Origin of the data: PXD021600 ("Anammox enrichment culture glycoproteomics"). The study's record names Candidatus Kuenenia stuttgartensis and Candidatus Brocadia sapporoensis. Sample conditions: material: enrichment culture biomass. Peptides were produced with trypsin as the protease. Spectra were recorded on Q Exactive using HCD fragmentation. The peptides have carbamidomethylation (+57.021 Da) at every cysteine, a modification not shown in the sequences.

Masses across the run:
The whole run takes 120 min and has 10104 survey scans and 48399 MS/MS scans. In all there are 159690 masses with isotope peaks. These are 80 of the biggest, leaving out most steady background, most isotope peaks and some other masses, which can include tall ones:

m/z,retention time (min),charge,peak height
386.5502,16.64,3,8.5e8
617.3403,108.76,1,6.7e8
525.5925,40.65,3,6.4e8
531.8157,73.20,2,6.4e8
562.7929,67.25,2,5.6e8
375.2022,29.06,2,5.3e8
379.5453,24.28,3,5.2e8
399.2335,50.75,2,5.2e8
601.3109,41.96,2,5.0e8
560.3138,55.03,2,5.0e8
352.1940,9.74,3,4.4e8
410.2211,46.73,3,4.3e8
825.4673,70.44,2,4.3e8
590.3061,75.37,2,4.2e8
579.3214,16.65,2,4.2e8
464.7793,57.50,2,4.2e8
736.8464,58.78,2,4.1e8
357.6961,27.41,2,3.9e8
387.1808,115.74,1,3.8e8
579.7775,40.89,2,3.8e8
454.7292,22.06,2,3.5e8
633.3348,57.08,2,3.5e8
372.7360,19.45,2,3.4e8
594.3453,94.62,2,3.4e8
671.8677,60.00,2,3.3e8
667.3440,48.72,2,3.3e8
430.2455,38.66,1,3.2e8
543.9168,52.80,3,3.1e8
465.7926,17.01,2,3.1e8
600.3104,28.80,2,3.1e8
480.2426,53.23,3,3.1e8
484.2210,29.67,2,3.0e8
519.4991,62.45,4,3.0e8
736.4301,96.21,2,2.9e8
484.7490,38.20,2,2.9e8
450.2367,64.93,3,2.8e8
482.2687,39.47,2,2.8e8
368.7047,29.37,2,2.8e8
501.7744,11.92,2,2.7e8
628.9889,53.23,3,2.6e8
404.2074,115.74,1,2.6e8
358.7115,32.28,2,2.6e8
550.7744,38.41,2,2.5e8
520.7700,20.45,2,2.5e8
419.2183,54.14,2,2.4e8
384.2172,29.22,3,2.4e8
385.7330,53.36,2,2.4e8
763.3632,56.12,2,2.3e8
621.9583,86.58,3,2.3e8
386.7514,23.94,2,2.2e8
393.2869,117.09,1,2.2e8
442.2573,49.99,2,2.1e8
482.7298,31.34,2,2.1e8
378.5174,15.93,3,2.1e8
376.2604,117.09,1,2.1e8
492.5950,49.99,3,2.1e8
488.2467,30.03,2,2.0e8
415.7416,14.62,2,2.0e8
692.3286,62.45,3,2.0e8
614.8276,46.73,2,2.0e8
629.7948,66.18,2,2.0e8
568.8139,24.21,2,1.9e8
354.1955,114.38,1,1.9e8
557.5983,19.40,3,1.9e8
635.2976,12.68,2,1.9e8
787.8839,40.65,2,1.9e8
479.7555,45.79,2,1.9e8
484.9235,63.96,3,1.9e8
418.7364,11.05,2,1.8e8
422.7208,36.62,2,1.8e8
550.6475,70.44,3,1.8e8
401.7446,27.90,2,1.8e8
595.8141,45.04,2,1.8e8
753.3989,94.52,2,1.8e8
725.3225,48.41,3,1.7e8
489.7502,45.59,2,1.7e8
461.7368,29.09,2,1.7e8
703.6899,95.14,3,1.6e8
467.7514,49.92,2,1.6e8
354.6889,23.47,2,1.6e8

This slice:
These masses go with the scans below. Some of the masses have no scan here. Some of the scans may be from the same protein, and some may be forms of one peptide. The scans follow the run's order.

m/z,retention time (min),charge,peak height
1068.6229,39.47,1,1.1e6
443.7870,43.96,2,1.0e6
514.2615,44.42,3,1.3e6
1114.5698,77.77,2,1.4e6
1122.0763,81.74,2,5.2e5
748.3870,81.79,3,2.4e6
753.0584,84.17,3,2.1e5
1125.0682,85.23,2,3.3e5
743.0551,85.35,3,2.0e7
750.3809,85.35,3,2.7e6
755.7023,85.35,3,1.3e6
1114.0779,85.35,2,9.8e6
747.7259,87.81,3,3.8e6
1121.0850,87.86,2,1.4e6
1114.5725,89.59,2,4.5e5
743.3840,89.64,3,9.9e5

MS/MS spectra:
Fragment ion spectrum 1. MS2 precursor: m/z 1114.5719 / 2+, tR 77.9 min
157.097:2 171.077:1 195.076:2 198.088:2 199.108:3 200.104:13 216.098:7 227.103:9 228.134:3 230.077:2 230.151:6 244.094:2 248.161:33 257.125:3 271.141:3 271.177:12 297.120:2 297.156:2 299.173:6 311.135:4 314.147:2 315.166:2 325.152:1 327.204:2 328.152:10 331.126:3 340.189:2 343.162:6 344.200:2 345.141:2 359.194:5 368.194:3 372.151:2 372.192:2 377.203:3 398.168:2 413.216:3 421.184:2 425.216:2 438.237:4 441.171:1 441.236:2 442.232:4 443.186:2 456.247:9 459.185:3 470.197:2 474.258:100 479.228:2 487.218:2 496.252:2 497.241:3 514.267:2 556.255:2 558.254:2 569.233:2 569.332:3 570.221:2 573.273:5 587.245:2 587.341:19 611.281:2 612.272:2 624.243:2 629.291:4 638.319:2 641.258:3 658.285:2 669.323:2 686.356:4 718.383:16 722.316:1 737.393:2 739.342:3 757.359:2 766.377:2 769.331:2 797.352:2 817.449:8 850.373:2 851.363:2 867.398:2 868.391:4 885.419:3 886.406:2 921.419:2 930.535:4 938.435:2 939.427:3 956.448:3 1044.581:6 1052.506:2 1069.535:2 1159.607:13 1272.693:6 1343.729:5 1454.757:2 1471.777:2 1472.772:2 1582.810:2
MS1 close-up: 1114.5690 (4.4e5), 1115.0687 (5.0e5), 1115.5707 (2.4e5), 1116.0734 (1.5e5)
What each peak is: 248.16 -> y2; 377.20 -> y3; 474.26 -> y4; 587.34 -> y5; 718.38 -> y6; 817.45 -> y7; 930.54 -> y8; 1044.58 -> y9; 1159.61 -> y10; 1272.69 -> y11; 1343.73 -> y12; 1471.78 -> y13; 200.10 -> b3; 299.17 -> b4; 413.22 -> b5; 514.27 -> b6; 629.29 -> b7; 956.45 -> b10; 1069.54 -> b11; 230.15 -> y2-H2O; 359.19 -> y3-H2O; 456.25 -> y4-H2O; 569.33 -> y5-H2O; 1454.76 -> y13-NH3; 1582.81 -> y14-NH3; 496.25 -> b6-H2O; 497.24 -> b6-NH3; 611.28 -> b7-H2O; 739.34 -> b8-H2O; 867.40 -> b9-H2O; 868.39 -> b9-NH3; 938.44 -> b10-H2O; 939.43 -> b10-NH3; 1052.51 -> b11-NH3; 271.18 -> a4; 157.10 -> GV internal; 198.09 -> NT-H2O internal; 199.11 -> PE-CO internal; 216.10 -> NT internal; 227.10 -> PE internal; 228.13 -> NI internal; 230.08 -> N(deam)N internal; 244.09 -> DQ internal; 257.13 -> QQ internal; 271.14 -> GVN internal; 297.16 -> VNT-H2O internal; 315.17 -> VNT internal; 327.20 -> NIV internal; 328.15 -> PET internal; 331.13 -> NTD internal; 340.19 -> LPE internal; 343.16 -> LN(deam)N internal; 344.20 -> IVM internal; 345.14 -> TDQ internal; 372.15 -> DQQ internal; 372.19 -> GVNT internal; 441.24 -> LPET internal; 442.23 -> N(deam)NIV internal; 459.19 -> NTDQ internal; 1472.77 -> y13 iso1
Possible identities:
* AAGVNTDQQALN(deam)NIVMLPETK - 95%
From: Putative PQQ biosynthesis protein C (pqqC, Q1PYI1, Kuenenia stuttgartiensis)

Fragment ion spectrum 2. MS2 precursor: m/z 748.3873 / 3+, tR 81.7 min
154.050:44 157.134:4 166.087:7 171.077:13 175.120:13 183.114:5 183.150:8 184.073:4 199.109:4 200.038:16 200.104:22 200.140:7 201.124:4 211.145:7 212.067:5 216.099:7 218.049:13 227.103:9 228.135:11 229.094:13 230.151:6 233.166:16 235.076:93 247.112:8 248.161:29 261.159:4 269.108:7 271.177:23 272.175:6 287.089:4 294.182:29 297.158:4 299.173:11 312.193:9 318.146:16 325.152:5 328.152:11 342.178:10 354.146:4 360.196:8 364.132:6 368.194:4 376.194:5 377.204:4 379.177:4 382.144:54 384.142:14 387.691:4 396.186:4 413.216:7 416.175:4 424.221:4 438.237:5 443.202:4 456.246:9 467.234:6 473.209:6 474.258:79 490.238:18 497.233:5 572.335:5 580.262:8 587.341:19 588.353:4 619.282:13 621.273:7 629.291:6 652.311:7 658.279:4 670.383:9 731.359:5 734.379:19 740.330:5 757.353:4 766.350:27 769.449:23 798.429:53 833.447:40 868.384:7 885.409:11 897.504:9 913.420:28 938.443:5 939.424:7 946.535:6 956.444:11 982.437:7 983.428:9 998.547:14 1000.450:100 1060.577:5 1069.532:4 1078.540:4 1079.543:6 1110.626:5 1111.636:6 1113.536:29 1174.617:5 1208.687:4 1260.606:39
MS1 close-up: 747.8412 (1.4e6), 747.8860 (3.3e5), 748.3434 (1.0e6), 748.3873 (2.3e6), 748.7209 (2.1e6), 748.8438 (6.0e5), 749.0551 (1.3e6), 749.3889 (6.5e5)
Compared with scan 1, this peptide measures about 15.01 Da heavier. Shared peaks include scan 1's b5, b7, b10, b11, y2, y3, y4 and y5. Shifted by that mass: that scan's y10 to 1174.62.
What each peak is: 248.16 -> y2; 377.20 -> y3; 474.26 -> y4; 587.34 -> y5; 734.38 -> y6; 833.45 -> y7; 946.54 -> y8; 1060.58 -> y9; 1174.62 -> y10; 200.10 -> b3; 299.17 -> b4; 413.22 -> b5; 629.29 -> b7; 757.35 -> b8; 885.41 -> b9; 956.44 -> b10; 1069.53 -> b11; 230.15 -> y2-H2O; 456.25 -> y4-H2O; 670.38 -> y6-CH4SO; 769.45 -> y7-CH4SO; 1110.63 -> y10-CH4SO; 396.19 -> b5-NH3; 497.23 -> b6-NH3; 740.33 -> b8-NH3; 868.38 -> b9-NH3; 938.44 -> b10-H2O; 939.42 -> b10-NH3; 271.18 -> a4; 228.14 -> AGV internal; 328.15 -> PET internal; 342.18 -> LNN internal; 360.20 -> IVM(ox) internal; 1111.64 -> y10-CH4SO iso1
Possible identities:
* AAGVNTDQQALNNIVM(ox)LPETK - 99%
From: Putative PQQ biosynthesis protein C (pqqC, Q1PYI1, Kuenenia stuttgartiensis)
Looks chimeric with: SM(ox)FISFFENSNR, 2+, precursor 747.84. Ions: 175.12 -> y1; 235.08 -> b2; 376.19 -> y3; 382.14 -> b3; 490.24 -> y4; 619.28 -> y5; 766.35 -> y6; 913.42 -> y7; 1000.45 -> y8; 1113.54 -> y9; 1260.61 -> y10

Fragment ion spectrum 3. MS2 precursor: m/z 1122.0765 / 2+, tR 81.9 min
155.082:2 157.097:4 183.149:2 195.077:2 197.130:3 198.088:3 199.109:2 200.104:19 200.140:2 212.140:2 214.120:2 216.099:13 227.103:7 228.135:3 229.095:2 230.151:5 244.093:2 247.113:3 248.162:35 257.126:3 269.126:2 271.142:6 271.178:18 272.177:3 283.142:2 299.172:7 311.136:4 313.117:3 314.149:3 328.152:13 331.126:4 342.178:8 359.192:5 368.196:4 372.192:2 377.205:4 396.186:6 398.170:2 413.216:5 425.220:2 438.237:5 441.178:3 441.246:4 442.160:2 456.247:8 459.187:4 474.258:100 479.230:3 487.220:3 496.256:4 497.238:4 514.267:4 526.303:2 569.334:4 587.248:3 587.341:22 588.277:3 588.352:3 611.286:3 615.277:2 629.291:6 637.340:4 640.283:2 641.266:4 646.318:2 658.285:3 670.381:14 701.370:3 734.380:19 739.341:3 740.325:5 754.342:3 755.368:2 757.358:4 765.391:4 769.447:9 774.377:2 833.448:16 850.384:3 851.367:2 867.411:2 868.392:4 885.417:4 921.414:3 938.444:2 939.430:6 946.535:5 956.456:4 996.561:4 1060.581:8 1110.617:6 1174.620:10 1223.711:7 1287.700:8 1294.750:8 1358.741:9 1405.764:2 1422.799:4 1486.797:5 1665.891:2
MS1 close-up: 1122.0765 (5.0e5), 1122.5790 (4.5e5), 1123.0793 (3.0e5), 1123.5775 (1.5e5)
Same neutral mass as scan 2, at another charge and at about the same time. Shared peaks include scan 2's y3, y4, y5, y6, y7, y8, y9 and y10.
What each peak is: 248.16 -> y2; 377.21 -> y3; 474.26 -> y4; 587.34 -> y5; 734.38 -> y6; 833.45 -> y7; 946.54 -> y8; 1060.58 -> y9; 1174.62 -> y10; 1287.70 -> y11; 1358.74 -> y12; 1486.80 -> y13; 200.10 -> b3; 299.17 -> b4; 413.22 -> b5; 514.27 -> b6; 629.29 -> b7; 757.36 -> b8; 885.42 -> b9; 956.46 -> b10; 230.15 -> y2-H2O; 359.19 -> y3-H2O; 456.25 -> y4-H2O; 569.33 -> y5-H2O; 670.38 -> y6-CH4SO; 769.45 -> y7-CH4SO; 1110.62 -> y10-CH4SO; 1223.71 -> y11-CH4SO; 1294.75 -> y12-CH4SO; 1422.80 -> y13-CH4SO; 1665.89 -> y15-CH4SO; 396.19 -> b5-NH3; 496.26 -> b6-H2O; 497.24 -> b6-NH3; 611.29 -> b7-H2O; 739.34 -> b8-H2O; 740.33 -> b8-NH3; 867.41 -> b9-H2O; 868.39 -> b9-NH3; 938.44 -> b10-H2O; 939.43 -> b10-NH3; 271.18 -> a4; 157.10 -> GV internal; 198.09 -> NT-H2O internal; 199.11 -> PE-CO internal; 200.14 -> LN-CO internal; 214.12 -> VN internal; 216.10 -> NT internal; 227.10 -> PE internal; 228.14 -> LN internal; 229.10 -> NN internal; 244.09 -> DQ internal; 247.11 -> VM(ox) internal; 257.13 -> QQ internal; 271.14 -> GVN internal; 313.12 -> NTD-H2O internal; 328.15 -> PET internal; 331.13 -> NTD internal; 342.18 -> LNN internal; 372.19 -> GVNT internal; 441.25 -> QQAL internal; 459.19 -> NTDQ internal
Possible identities:
* AAGVNTDQQALNNIVM(ox)LPETK - 99%
From: Putative PQQ biosynthesis protein C (pqqC, Q1PYI1, Kuenenia stuttgartiensis)

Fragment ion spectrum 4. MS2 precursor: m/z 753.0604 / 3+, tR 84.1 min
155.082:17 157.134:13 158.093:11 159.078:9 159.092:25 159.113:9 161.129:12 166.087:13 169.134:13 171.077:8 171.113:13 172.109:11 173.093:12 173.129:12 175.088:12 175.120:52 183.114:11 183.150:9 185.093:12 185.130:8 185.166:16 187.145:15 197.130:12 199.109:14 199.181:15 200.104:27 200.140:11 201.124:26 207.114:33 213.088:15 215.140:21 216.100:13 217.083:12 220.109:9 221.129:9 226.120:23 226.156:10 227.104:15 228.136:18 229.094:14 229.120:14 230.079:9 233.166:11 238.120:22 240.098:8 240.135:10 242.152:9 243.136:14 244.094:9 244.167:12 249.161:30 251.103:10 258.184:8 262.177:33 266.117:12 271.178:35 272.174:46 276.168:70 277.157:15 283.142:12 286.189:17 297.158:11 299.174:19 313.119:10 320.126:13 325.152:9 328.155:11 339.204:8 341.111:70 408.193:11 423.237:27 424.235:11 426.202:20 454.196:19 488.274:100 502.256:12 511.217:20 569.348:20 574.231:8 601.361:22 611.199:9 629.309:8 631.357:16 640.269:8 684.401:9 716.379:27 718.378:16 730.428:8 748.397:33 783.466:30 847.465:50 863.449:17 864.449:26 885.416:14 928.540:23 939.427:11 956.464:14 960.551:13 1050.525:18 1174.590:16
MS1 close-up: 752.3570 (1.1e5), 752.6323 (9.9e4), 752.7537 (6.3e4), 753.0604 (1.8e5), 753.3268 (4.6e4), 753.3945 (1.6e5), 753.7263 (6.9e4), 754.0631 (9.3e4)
What each peak is: none made
Possible identities: unidentified

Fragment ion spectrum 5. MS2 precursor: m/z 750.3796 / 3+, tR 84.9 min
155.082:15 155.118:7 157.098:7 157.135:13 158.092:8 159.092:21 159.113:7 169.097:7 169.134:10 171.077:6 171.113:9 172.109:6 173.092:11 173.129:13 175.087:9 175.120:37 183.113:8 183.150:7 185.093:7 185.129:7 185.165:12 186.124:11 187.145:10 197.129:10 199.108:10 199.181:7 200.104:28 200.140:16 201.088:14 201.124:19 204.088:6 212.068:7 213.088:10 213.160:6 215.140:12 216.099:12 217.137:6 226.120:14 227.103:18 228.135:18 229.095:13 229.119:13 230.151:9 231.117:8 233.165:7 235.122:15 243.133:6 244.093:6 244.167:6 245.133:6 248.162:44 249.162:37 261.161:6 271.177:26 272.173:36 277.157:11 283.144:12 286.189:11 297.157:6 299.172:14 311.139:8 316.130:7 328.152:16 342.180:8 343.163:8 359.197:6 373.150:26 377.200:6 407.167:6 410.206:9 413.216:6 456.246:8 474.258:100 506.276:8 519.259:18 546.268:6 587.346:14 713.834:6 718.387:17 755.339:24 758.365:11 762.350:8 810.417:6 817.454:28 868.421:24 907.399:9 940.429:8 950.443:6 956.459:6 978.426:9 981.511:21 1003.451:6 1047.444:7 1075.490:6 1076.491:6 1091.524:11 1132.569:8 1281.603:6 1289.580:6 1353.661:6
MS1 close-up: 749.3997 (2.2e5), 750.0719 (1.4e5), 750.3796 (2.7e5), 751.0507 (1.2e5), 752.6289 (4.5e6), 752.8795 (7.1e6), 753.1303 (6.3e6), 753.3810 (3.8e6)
Relative to scan 2, this peptide measures about 5.98 Da heavier. Shared peaks include scan 2's b3, b4, b5, y2, y3, y4 and y5.
What each peak is: 248.16 -> y2; 377.20 -> y3; 474.26 -> y4; 587.35 -> y5; 718.39 -> y6; 817.45 -> y7; 868.42 -> y15++; 200.10 -> b3; 299.17 -> b4; 413.22 -> b5; 907.40 -> b9; 978.43 -> b10; 1091.52 -> b11; 230.15 -> y2-H2O; 359.20 -> y3-H2O; 456.25 -> y4-H2O; 229.12 -> y4-NH3++; 172.11 -> a3; 271.18 -> a4; 228.14 -> AGV internal; 328.15 -> PET internal; 342.18 -> LNN internal
Possible identities:
* AAGVNTDQQALNNIVMLPETK and a sodium ion in place of a proton (+21.982 Da), position not fixed by the fragments - 90%
From: Putative PQQ biosynthesis protein C (pqqC, Q1PYI1, Kuenenia stuttgartiensis)

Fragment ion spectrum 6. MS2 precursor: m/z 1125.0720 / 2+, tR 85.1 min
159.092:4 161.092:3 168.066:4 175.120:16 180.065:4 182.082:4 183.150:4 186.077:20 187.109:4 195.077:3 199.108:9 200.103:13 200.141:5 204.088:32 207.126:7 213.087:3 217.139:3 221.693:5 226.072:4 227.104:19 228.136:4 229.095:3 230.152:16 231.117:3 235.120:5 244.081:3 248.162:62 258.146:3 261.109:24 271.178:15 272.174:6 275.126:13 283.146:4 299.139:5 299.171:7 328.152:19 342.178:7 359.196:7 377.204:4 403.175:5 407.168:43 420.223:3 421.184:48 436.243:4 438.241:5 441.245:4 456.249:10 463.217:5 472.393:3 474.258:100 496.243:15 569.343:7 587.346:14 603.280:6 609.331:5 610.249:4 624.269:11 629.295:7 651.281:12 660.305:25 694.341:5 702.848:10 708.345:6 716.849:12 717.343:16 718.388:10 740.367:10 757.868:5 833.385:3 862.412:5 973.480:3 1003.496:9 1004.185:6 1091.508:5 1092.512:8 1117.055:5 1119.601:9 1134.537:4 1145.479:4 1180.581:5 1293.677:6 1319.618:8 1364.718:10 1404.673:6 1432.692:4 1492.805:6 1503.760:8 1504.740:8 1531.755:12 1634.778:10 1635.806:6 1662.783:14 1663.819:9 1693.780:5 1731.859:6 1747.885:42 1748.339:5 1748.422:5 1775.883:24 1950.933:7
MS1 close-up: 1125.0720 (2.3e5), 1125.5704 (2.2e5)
The same neutral mass and time as scan 5, whose b3, b4, b11, y2, y3, y4, y5 and y6 are here too. So it is probably the same peptide, though this scan can't settle it alone.
What each peak is: none made
Possible identities: unknown

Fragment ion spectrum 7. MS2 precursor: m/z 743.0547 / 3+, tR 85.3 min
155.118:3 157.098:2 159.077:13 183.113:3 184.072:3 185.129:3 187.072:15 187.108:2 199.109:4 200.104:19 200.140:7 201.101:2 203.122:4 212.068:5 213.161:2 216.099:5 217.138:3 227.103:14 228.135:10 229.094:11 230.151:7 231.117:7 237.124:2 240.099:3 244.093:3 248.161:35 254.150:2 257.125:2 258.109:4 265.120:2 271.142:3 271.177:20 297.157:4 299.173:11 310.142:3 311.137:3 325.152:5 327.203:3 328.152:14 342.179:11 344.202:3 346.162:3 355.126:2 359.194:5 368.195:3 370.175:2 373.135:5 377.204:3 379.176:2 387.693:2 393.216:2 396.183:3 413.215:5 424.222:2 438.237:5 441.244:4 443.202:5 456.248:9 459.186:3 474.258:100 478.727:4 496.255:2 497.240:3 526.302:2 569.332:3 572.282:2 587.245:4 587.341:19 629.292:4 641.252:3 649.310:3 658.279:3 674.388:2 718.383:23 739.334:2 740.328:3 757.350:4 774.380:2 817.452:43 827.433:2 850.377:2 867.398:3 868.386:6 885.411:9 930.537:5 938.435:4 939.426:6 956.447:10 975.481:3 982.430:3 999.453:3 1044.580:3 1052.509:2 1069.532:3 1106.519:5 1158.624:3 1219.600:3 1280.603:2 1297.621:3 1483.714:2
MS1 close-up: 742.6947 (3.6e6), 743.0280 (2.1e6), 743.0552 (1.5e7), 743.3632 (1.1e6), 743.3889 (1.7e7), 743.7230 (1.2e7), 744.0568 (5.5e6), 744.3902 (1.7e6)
Relative to scan 1, this peptide measures about 0.99 Da lighter. The peaks in common include scan 1's y2, y3, y4, y5, y6, y7, y8 and y9. Shifted by that mass: that scan's y10 to 1158.62.
What each peak is: 248.16 -> y2; 377.20 -> y3; 474.26 -> y4; 587.34 -> y5; 718.38 -> y6; 817.45 -> y7; 930.54 -> y8; 1044.58 -> y9; 1158.62 -> y10; 200.10 -> b3; 299.17 -> b4; 413.22 -> b5; 629.29 -> b7; 757.35 -> b8; 885.41 -> b9; 956.45 -> b10; 1069.53 -> b11; 1297.62 -> b13; 230.15 -> y2-H2O; 359.19 -> y3-H2O; 456.25 -> y4-H2O; 569.33 -> y5-H2O; 496.26 -> b6-H2O; 497.24 -> b6-NH3; 739.33 -> b8-H2O; 740.33 -> b8-NH3; 867.40 -> b9-H2O; 868.39 -> b9-NH3; 938.44 -> b10-H2O; 939.43 -> b10-NH3; 1052.51 -> b11-NH3; 1280.60 -> b13-NH3; 271.18 -> a4; 157.10 -> GV internal; 185.13 -> AL internal; 199.11 -> PE-CO internal; 200.14 -> LN-CO internal; 203.12 -> VM-CO internal; 213.16 -> IV internal; 216.10 -> NT internal; 227.10 -> PE internal; 228.14 -> LN internal; 229.09 -> NN internal; 231.12 -> VM internal; 244.09 -> DQ internal; 257.13 -> QQ internal; 271.14 -> GVN internal; 310.14 -> PET-H2O internal; 327.20 -> NIV internal; 328.15 -> PET internal; 342.18 -> LNN internal; 344.20 -> IVM internal; 459.19 -> NTDQ internal
Possible identities:
* AAGVNTDQQALNNIVMLPETK - 99%
From: Putative PQQ biosynthesis protein C (pqqC, Q1PYI1, Kuenenia stuttgartiensis)

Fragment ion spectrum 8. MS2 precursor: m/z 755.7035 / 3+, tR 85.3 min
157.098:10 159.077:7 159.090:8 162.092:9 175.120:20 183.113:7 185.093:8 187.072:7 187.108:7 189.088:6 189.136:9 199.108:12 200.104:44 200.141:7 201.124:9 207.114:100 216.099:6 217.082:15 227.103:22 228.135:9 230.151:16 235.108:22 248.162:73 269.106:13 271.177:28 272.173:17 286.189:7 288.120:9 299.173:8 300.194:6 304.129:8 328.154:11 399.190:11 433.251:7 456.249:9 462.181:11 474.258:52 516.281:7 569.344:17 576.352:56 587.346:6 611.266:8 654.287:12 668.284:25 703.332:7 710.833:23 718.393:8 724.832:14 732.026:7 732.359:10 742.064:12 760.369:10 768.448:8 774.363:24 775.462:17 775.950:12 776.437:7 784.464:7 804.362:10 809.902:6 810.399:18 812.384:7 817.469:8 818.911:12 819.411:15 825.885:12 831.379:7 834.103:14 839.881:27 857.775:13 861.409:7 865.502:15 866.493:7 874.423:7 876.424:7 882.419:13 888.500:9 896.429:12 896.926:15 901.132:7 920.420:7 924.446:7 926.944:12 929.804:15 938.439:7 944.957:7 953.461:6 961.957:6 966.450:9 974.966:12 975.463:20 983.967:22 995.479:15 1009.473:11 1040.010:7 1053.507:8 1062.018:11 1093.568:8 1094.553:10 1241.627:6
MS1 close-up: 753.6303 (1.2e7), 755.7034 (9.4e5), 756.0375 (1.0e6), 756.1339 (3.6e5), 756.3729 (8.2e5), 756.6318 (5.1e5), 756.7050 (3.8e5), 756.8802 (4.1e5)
What each peak is: 248.16 -> y2; 474.26 -> y4; 587.35 -> y5; 876.42 -> y15++; 926.94 -> y16++; 983.97 -> y17++; 1062.02 -> y19++; 732.03 -> y20+++; 200.10 -> b3; 299.17 -> b4; 230.15 -> y2-H2O; 456.25 -> y4-H2O; 974.97 -> y17-H2O++; 975.46 -> y17-NH3++; 1053.51 -> y19-NH3++; 271.18 -> a4; 228.14 -> AGV internal; 328.15 -> PET internal; 732.36 -> y20+++ iso1
Possible identities:
* AAGVNTDQQALNNIVMLPETK and a calcium ion in place of two protons (+37.947 Da), position not fixed by the fragments - 40%
From: Putative PQQ biosynthesis protein C (pqqC, Q1PYI1, Kuenenia stuttgartiensis), if the peptide is right

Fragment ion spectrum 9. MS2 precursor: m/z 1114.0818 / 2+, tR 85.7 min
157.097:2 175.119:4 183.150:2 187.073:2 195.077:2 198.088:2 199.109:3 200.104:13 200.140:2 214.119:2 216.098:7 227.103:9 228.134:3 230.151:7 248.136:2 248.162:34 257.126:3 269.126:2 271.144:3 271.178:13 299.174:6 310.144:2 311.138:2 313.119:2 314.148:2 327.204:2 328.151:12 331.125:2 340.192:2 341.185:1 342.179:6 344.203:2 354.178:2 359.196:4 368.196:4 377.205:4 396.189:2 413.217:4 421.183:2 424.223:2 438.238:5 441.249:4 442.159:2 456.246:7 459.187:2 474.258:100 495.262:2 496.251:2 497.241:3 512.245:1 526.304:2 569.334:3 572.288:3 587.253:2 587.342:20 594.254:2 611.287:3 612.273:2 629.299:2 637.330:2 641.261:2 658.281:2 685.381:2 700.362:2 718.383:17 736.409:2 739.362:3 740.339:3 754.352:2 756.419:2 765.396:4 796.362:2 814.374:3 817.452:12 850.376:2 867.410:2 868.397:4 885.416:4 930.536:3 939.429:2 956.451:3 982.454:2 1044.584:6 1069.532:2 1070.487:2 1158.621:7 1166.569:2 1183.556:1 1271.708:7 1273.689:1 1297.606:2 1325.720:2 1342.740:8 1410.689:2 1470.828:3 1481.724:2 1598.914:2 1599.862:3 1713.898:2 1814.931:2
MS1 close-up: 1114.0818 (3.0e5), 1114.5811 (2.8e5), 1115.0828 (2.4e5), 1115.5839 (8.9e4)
Same neutral mass as scan 7, at another charge and at about the same time. Recurring here: that scan's y3, y4, y5, y6, y7, y8, y9 and y10.
What each peak is: 248.16 -> y2; 377.21 -> y3; 474.26 -> y4; 587.34 -> y5; 718.38 -> y6; 817.45 -> y7; 930.54 -> y8; 1044.58 -> y9; 1158.62 -> y10; 1271.71 -> y11; 1342.74 -> y12; 1470.83 -> y13; 1713.90 -> y15; 1814.93 -> y16; 200.10 -> b3; 299.17 -> b4; 413.22 -> b5; 629.30 -> b7; 885.42 -> b9; 956.45 -> b10; 1069.53 -> b11; 1183.56 -> b12; 1297.61 -> b13; 1410.69 -> b14; 230.15 -> y2-H2O; 359.20 -> y3-H2O; 456.25 -> y4-H2O; 569.33 -> y5-H2O; 700.36 -> y6-H2O; 1325.72 -> y12-NH3; 396.19 -> b5-NH3; 496.25 -> b6-H2O; 497.24 -> b6-NH3; 611.29 -> b7-H2O; 612.27 -> b7-NH3; 867.41 -> b9-H2O; 868.40 -> b9-NH3; 939.43 -> b10-NH3; 271.18 -> a4; 157.10 -> GV internal; 198.09 -> NT-H2O internal; 199.11 -> PE-CO internal; 200.14 -> LN-CO internal; 214.12 -> VN internal; 216.10 -> NT internal; 227.10 -> PE internal; 228.13 -> LN internal; 257.13 -> QQ internal; 327.20 -> NIV internal; 328.15 -> PET internal; 331.13 -> NTD internal; 342.18 -> LNN internal; 344.20 -> IVM internal; 441.25 -> QQAL internal; 459.19 -> NTDQ internal
Possible identities:
* AAGVNTDQQALNNIVMLPETK - 99%
From: Putative PQQ biosynthesis protein C (pqqC, Q1PYI1, Kuenenia stuttgartiensis)

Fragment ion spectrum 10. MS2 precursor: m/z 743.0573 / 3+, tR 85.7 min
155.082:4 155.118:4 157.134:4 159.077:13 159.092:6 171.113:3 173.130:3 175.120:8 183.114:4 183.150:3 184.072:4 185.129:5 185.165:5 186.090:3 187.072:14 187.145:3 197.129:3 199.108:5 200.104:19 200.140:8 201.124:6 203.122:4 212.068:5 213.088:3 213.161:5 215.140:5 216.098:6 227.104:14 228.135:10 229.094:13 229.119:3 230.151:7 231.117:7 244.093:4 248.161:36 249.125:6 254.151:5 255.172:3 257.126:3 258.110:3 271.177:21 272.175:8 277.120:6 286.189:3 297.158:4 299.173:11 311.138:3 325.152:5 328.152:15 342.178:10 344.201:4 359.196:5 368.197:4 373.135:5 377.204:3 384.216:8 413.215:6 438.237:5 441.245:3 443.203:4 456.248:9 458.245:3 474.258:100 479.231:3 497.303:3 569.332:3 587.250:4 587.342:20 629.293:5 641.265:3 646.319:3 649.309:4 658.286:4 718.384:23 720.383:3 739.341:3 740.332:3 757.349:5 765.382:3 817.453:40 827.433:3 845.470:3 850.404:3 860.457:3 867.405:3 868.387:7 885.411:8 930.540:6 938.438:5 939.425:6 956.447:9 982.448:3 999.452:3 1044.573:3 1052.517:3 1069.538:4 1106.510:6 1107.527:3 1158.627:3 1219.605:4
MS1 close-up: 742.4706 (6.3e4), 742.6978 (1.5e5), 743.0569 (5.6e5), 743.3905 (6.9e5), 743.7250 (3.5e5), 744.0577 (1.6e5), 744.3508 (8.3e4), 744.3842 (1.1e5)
The same neutral mass as scan 9, in a different charge state and at about the same time. Recurring here: scan 9's y3, y4, y5, y6, y7, y8, y9 and y10.
What each peak is: 248.16 -> y2; 377.20 -> y3; 474.26 -> y4; 587.34 -> y5; 718.38 -> y6; 817.45 -> y7; 930.54 -> y8; 1044.57 -> y9; 1158.63 -> y10; 200.10 -> b3; 299.17 -> b4; 413.22 -> b5; 629.29 -> b7; 757.35 -> b8; 885.41 -> b9; 956.45 -> b10; 1069.54 -> b11; 230.15 -> y2-H2O; 359.20 -> y3-H2O; 456.25 -> y4-H2O; 229.12 -> y4-NH3++; 569.33 -> y5-H2O; 739.34 -> b8-H2O; 867.41 -> b9-H2O; 868.39 -> b9-NH3; 938.44 -> b10-H2O; 939.43 -> b10-NH3; 271.18 -> a4; 157.13 -> AL-CO internal; 185.13 -> AL internal; 185.17 -> IV-CO internal; 199.11 -> PE-CO internal; 200.14 -> LN-CO internal; 203.12 -> VM-CO internal; 213.16 -> IV internal; 216.10 -> NT internal; 227.10 -> PE internal; 228.14 -> LN internal; 229.09 -> NN internal; 231.12 -> VM internal; 244.09 -> DQ internal; 257.13 -> QQ internal; 328.15 -> PET internal; 342.18 -> LNN internal; 344.20 -> IVM internal; 441.25 -> QQAL internal; 458.25 -> NIVM internal
Possible identities:
* AAGVNTDQQALNNIVMLPETK - 99%
From: Putative PQQ biosynthesis protein C (pqqC, Q1PYI1, Kuenenia stuttgartiensis)

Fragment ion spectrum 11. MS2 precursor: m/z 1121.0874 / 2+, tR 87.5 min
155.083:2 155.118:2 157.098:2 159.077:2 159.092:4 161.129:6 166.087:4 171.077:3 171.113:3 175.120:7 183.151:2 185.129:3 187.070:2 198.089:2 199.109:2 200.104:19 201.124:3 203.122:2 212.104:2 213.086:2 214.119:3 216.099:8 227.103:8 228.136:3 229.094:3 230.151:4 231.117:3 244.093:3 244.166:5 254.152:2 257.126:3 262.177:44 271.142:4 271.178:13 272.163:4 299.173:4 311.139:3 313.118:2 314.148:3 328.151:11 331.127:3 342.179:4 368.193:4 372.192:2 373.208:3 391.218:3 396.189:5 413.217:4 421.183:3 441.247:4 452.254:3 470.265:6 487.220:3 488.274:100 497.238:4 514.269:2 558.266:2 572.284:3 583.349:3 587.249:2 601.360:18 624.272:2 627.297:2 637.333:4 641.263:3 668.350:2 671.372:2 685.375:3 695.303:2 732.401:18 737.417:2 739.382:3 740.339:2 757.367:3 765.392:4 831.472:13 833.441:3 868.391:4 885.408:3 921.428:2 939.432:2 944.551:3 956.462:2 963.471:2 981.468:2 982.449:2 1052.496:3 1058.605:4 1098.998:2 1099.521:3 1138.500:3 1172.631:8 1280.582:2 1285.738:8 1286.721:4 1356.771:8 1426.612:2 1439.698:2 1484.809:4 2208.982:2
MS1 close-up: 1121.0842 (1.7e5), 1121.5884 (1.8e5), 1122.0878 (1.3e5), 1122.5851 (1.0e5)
What each peak is: none made
Possible identities: no confident match

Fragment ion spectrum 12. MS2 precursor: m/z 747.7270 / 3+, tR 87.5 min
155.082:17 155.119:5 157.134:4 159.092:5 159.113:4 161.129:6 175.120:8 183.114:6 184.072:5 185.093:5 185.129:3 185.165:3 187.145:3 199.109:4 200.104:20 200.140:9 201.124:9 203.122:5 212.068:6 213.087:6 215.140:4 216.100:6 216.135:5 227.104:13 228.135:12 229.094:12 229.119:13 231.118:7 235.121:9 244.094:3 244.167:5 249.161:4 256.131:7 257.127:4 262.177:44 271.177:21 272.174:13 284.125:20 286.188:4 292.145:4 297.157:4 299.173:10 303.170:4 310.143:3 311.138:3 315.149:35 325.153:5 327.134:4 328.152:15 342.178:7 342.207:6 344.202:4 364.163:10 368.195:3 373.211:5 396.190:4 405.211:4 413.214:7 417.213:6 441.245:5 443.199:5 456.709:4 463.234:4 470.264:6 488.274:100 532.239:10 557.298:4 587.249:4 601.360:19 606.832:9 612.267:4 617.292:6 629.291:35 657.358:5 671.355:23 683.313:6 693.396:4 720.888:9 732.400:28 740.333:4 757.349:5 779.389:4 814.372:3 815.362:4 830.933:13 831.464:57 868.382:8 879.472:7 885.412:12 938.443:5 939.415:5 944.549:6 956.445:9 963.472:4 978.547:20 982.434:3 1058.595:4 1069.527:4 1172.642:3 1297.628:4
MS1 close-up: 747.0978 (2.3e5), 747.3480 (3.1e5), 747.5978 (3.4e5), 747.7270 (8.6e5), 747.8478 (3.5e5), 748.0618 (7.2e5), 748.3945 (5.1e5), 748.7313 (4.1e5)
What each peak is: none made
Possible identities: no peptide assigned

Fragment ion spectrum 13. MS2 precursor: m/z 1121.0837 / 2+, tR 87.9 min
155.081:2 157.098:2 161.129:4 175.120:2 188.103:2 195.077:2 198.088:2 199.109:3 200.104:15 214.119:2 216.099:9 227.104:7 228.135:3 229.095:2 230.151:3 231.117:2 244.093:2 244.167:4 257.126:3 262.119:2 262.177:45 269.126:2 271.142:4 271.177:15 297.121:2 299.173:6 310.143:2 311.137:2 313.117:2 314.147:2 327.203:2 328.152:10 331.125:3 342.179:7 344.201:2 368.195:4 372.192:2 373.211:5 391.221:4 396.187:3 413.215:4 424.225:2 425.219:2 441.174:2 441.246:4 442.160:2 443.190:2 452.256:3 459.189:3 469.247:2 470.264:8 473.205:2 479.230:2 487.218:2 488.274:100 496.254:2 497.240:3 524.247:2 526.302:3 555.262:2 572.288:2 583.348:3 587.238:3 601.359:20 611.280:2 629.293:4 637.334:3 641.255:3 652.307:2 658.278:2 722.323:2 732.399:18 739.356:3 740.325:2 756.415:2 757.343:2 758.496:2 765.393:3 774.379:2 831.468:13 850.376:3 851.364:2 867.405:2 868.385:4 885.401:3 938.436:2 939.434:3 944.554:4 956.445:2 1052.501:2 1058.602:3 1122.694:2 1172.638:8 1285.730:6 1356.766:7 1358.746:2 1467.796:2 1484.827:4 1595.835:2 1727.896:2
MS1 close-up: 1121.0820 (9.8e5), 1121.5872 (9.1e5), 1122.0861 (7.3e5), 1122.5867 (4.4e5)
What each peak is: none made
Possible identities: no peptide assigned

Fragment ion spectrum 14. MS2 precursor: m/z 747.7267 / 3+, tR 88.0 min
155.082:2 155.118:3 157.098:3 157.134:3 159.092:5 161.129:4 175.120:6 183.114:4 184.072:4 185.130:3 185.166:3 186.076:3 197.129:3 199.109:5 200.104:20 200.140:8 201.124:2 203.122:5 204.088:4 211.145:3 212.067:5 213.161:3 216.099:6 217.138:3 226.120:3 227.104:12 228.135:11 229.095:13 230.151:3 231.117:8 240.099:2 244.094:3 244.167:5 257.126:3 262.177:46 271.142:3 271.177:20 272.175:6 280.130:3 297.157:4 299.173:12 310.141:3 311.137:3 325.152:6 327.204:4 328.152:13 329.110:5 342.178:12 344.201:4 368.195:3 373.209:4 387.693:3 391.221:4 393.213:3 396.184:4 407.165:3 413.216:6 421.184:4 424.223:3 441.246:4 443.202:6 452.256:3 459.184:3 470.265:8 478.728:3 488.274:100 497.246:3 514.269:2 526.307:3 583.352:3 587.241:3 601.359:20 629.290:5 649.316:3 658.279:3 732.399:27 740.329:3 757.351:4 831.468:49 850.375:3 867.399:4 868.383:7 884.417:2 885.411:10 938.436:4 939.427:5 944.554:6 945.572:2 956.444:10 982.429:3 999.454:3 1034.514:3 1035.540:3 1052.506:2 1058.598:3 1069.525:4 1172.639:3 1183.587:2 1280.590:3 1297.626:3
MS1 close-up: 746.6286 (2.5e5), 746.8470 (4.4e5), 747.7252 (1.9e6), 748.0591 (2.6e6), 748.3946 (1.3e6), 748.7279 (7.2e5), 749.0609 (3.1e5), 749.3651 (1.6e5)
What each peak is: none made
Possible identities: none found

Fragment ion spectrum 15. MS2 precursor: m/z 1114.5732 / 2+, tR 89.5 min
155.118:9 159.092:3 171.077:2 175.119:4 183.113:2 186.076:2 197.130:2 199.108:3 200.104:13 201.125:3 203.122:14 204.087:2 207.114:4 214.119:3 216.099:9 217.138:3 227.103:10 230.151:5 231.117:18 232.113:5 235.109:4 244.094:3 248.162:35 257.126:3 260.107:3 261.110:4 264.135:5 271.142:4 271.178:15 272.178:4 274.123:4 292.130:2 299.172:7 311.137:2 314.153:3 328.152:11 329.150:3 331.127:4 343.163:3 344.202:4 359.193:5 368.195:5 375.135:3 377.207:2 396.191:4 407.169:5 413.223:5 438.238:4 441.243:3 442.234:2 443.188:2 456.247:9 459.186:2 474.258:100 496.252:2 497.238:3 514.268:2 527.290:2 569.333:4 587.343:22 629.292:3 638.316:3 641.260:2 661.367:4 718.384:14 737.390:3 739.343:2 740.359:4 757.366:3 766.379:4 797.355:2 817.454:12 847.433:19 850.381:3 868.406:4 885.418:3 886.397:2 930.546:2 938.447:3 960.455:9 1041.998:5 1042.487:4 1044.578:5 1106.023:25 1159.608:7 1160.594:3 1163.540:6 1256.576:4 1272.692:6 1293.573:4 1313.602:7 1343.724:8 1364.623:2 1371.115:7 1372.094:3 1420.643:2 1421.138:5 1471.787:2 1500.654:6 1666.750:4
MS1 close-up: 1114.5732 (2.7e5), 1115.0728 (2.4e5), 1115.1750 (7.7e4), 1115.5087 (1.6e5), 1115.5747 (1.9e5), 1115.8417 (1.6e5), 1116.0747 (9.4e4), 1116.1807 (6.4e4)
Same precursor as scan 1, but 12 min later. The peaks in common include scan 1's y6, y7, y8, y9, y10, y11, y12 and y13.
What each peak is: 248.16 -> y2; 377.21 -> y3; 474.26 -> y4; 587.34 -> y5; 718.38 -> y6; 817.45 -> y7; 930.55 -> y8; 1044.58 -> y9; 1159.61 -> y10; 1272.69 -> y11; 1343.72 -> y12; 1471.79 -> y13; 200.10 -> b3; 299.17 -> b4; 514.27 -> b6; 629.29 -> b7; 885.42 -> b9; 230.15 -> y2-H2O; 359.19 -> y3-H2O; 456.25 -> y4-H2O; 569.33 -> y5-H2O; 396.19 -> b5-NH3; 496.25 -> b6-H2O; 497.24 -> b6-NH3; 739.34 -> b8-H2O; 271.18 -> a4; 199.11 -> PE-CO internal; 203.12 -> VM-CO internal; 214.12 -> VN internal; 216.10 -> NT internal; 227.10 -> PE internal; 231.12 -> VM internal; 244.09 -> DQ internal; 257.13 -> QQ internal; 271.14 -> GVN internal; 328.15 -> PET internal; 331.13 -> NTD internal; 343.16 -> LN(deam)N internal; 344.20 -> IVM internal; 442.23 -> N(deam)NIV internal; 443.19 -> DQQA internal; 459.19 -> NTDQ internal
Possible identities:
* AAGVNTDQQALN(deam)NIVMLPETK - 95%
From: Putative PQQ biosynthesis protein C (pqqC, Q1PYI1, Kuenenia stuttgartiensis)

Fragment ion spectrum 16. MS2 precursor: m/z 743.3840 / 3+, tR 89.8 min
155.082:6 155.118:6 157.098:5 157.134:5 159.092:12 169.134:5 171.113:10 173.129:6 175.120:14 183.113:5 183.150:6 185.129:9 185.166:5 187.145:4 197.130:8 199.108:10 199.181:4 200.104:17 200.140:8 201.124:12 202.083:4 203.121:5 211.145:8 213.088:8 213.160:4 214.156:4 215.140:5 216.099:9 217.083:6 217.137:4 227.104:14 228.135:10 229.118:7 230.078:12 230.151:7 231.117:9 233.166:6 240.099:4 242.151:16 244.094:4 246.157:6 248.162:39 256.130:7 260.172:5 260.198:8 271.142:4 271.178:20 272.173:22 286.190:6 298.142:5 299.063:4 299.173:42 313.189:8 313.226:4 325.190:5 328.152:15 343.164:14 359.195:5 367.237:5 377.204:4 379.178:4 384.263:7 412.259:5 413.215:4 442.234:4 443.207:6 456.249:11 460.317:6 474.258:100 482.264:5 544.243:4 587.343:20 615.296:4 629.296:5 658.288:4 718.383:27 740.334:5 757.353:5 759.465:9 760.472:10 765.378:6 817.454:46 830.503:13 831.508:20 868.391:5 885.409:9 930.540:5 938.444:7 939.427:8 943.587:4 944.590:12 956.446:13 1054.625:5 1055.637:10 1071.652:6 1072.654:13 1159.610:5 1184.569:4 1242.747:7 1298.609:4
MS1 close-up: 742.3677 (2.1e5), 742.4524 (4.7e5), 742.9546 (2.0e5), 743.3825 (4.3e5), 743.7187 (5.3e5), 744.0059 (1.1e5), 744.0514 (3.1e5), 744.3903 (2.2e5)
Same neutral mass as scan 1, at another charge, but 12 min later. Shared peaks include that scan's y2, y3, y4, y5, y6, y7, y8 and y10.
What each peak is: 248.16 -> y2; 377.20 -> y3; 474.26 -> y4; 587.34 -> y5; 718.38 -> y6; 817.45 -> y7; 930.54 -> y8; 1159.61 -> y10; 200.10 -> b3; 299.17 -> b4; 413.22 -> b5; 629.30 -> b7; 757.35 -> b8; 885.41 -> b9; 956.45 -> b10; 1184.57 -> b12; 1298.61 -> b13; 230.15 -> y2-H2O; 359.20 -> y3-H2O; 456.25 -> y4-H2O; 229.12 -> y4-NH3++; 868.39 -> b9-NH3; 938.44 -> b10-H2O; 939.43 -> b10-NH3; 271.18 -> a4; 157.10 -> GV internal; 157.13 -> AL-CO internal; 183.15 -> LP-CO internal; 185.13 -> AL internal; 185.17 -> IV-CO internal; 199.11 -> PE-CO internal; 200.14 -> NI-CO internal; 202.08 -> N(deam)N-CO internal; 203.12 -> VM-CO internal; 211.15 -> LP internal; 213.16 -> IV internal; 216.10 -> NT internal; 217.08 -> TD internal; 227.10 -> PE internal; 228.14 -> NI internal; 230.08 -> N(deam)N internal; 231.12 -> VM internal; 244.09 -> DQ internal; 271.14 -> GVN internal; 313.19 -> QAL internal; 328.15 -> PET internal; 343.16 -> LN(deam)N internal; 442.23 -> N(deam)NIV internal
Possible identities:
* AAGVNTDQQALN(deam)NIVMLPETK - 70%
* AAGVNTDQQALNN(deam)IVMLPETK - 25%
Localization is not certain.
From: Putative PQQ biosynthesis protein C (pqqC, Q1PYI1, Kuenenia stuttgartiensis)

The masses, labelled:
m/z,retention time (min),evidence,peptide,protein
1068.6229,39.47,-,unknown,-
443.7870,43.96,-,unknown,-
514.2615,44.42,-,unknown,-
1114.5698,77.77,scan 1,AAGVNTDQQALN(deam)NIVMLPETK,pqqC
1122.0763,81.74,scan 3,AAGVNTDQQALNNIVM(ox)LPETK,pqqC
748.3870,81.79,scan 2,AAGVNTDQQALNNIVM(ox)LPETK,pqqC
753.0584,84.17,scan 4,unknown,-
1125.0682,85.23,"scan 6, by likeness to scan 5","AAGVNTDQQALNNIVMLPETK plus a sodium ion in place of a proton (+21.982 Da), site not determined",pqqC
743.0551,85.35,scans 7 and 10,AAGVNTDQQALNNIVMLPETK,pqqC
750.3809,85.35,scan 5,"AAGVNTDQQALNNIVMLPETK, carrying a sodium ion in place of a proton (+21.982 Da) at an undetermined site",pqqC
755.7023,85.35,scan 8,"AAGVNTDQQALNNIVMLPETK plus a calcium ion in place of two protons (+37.947 Da), site not determined (only a guess)","pqqC, if the peptide is right"
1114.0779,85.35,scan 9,AAGVNTDQQALNNIVMLPETK,pqqC
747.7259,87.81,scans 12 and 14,unknown,-
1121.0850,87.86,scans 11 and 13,unknown,-
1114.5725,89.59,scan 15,AAGVNTDQQALN(deam)NIVMLPETK,pqqC
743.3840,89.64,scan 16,AAGVNTDQQALN(deam)NIVMLPETK (site uncertain),pqqC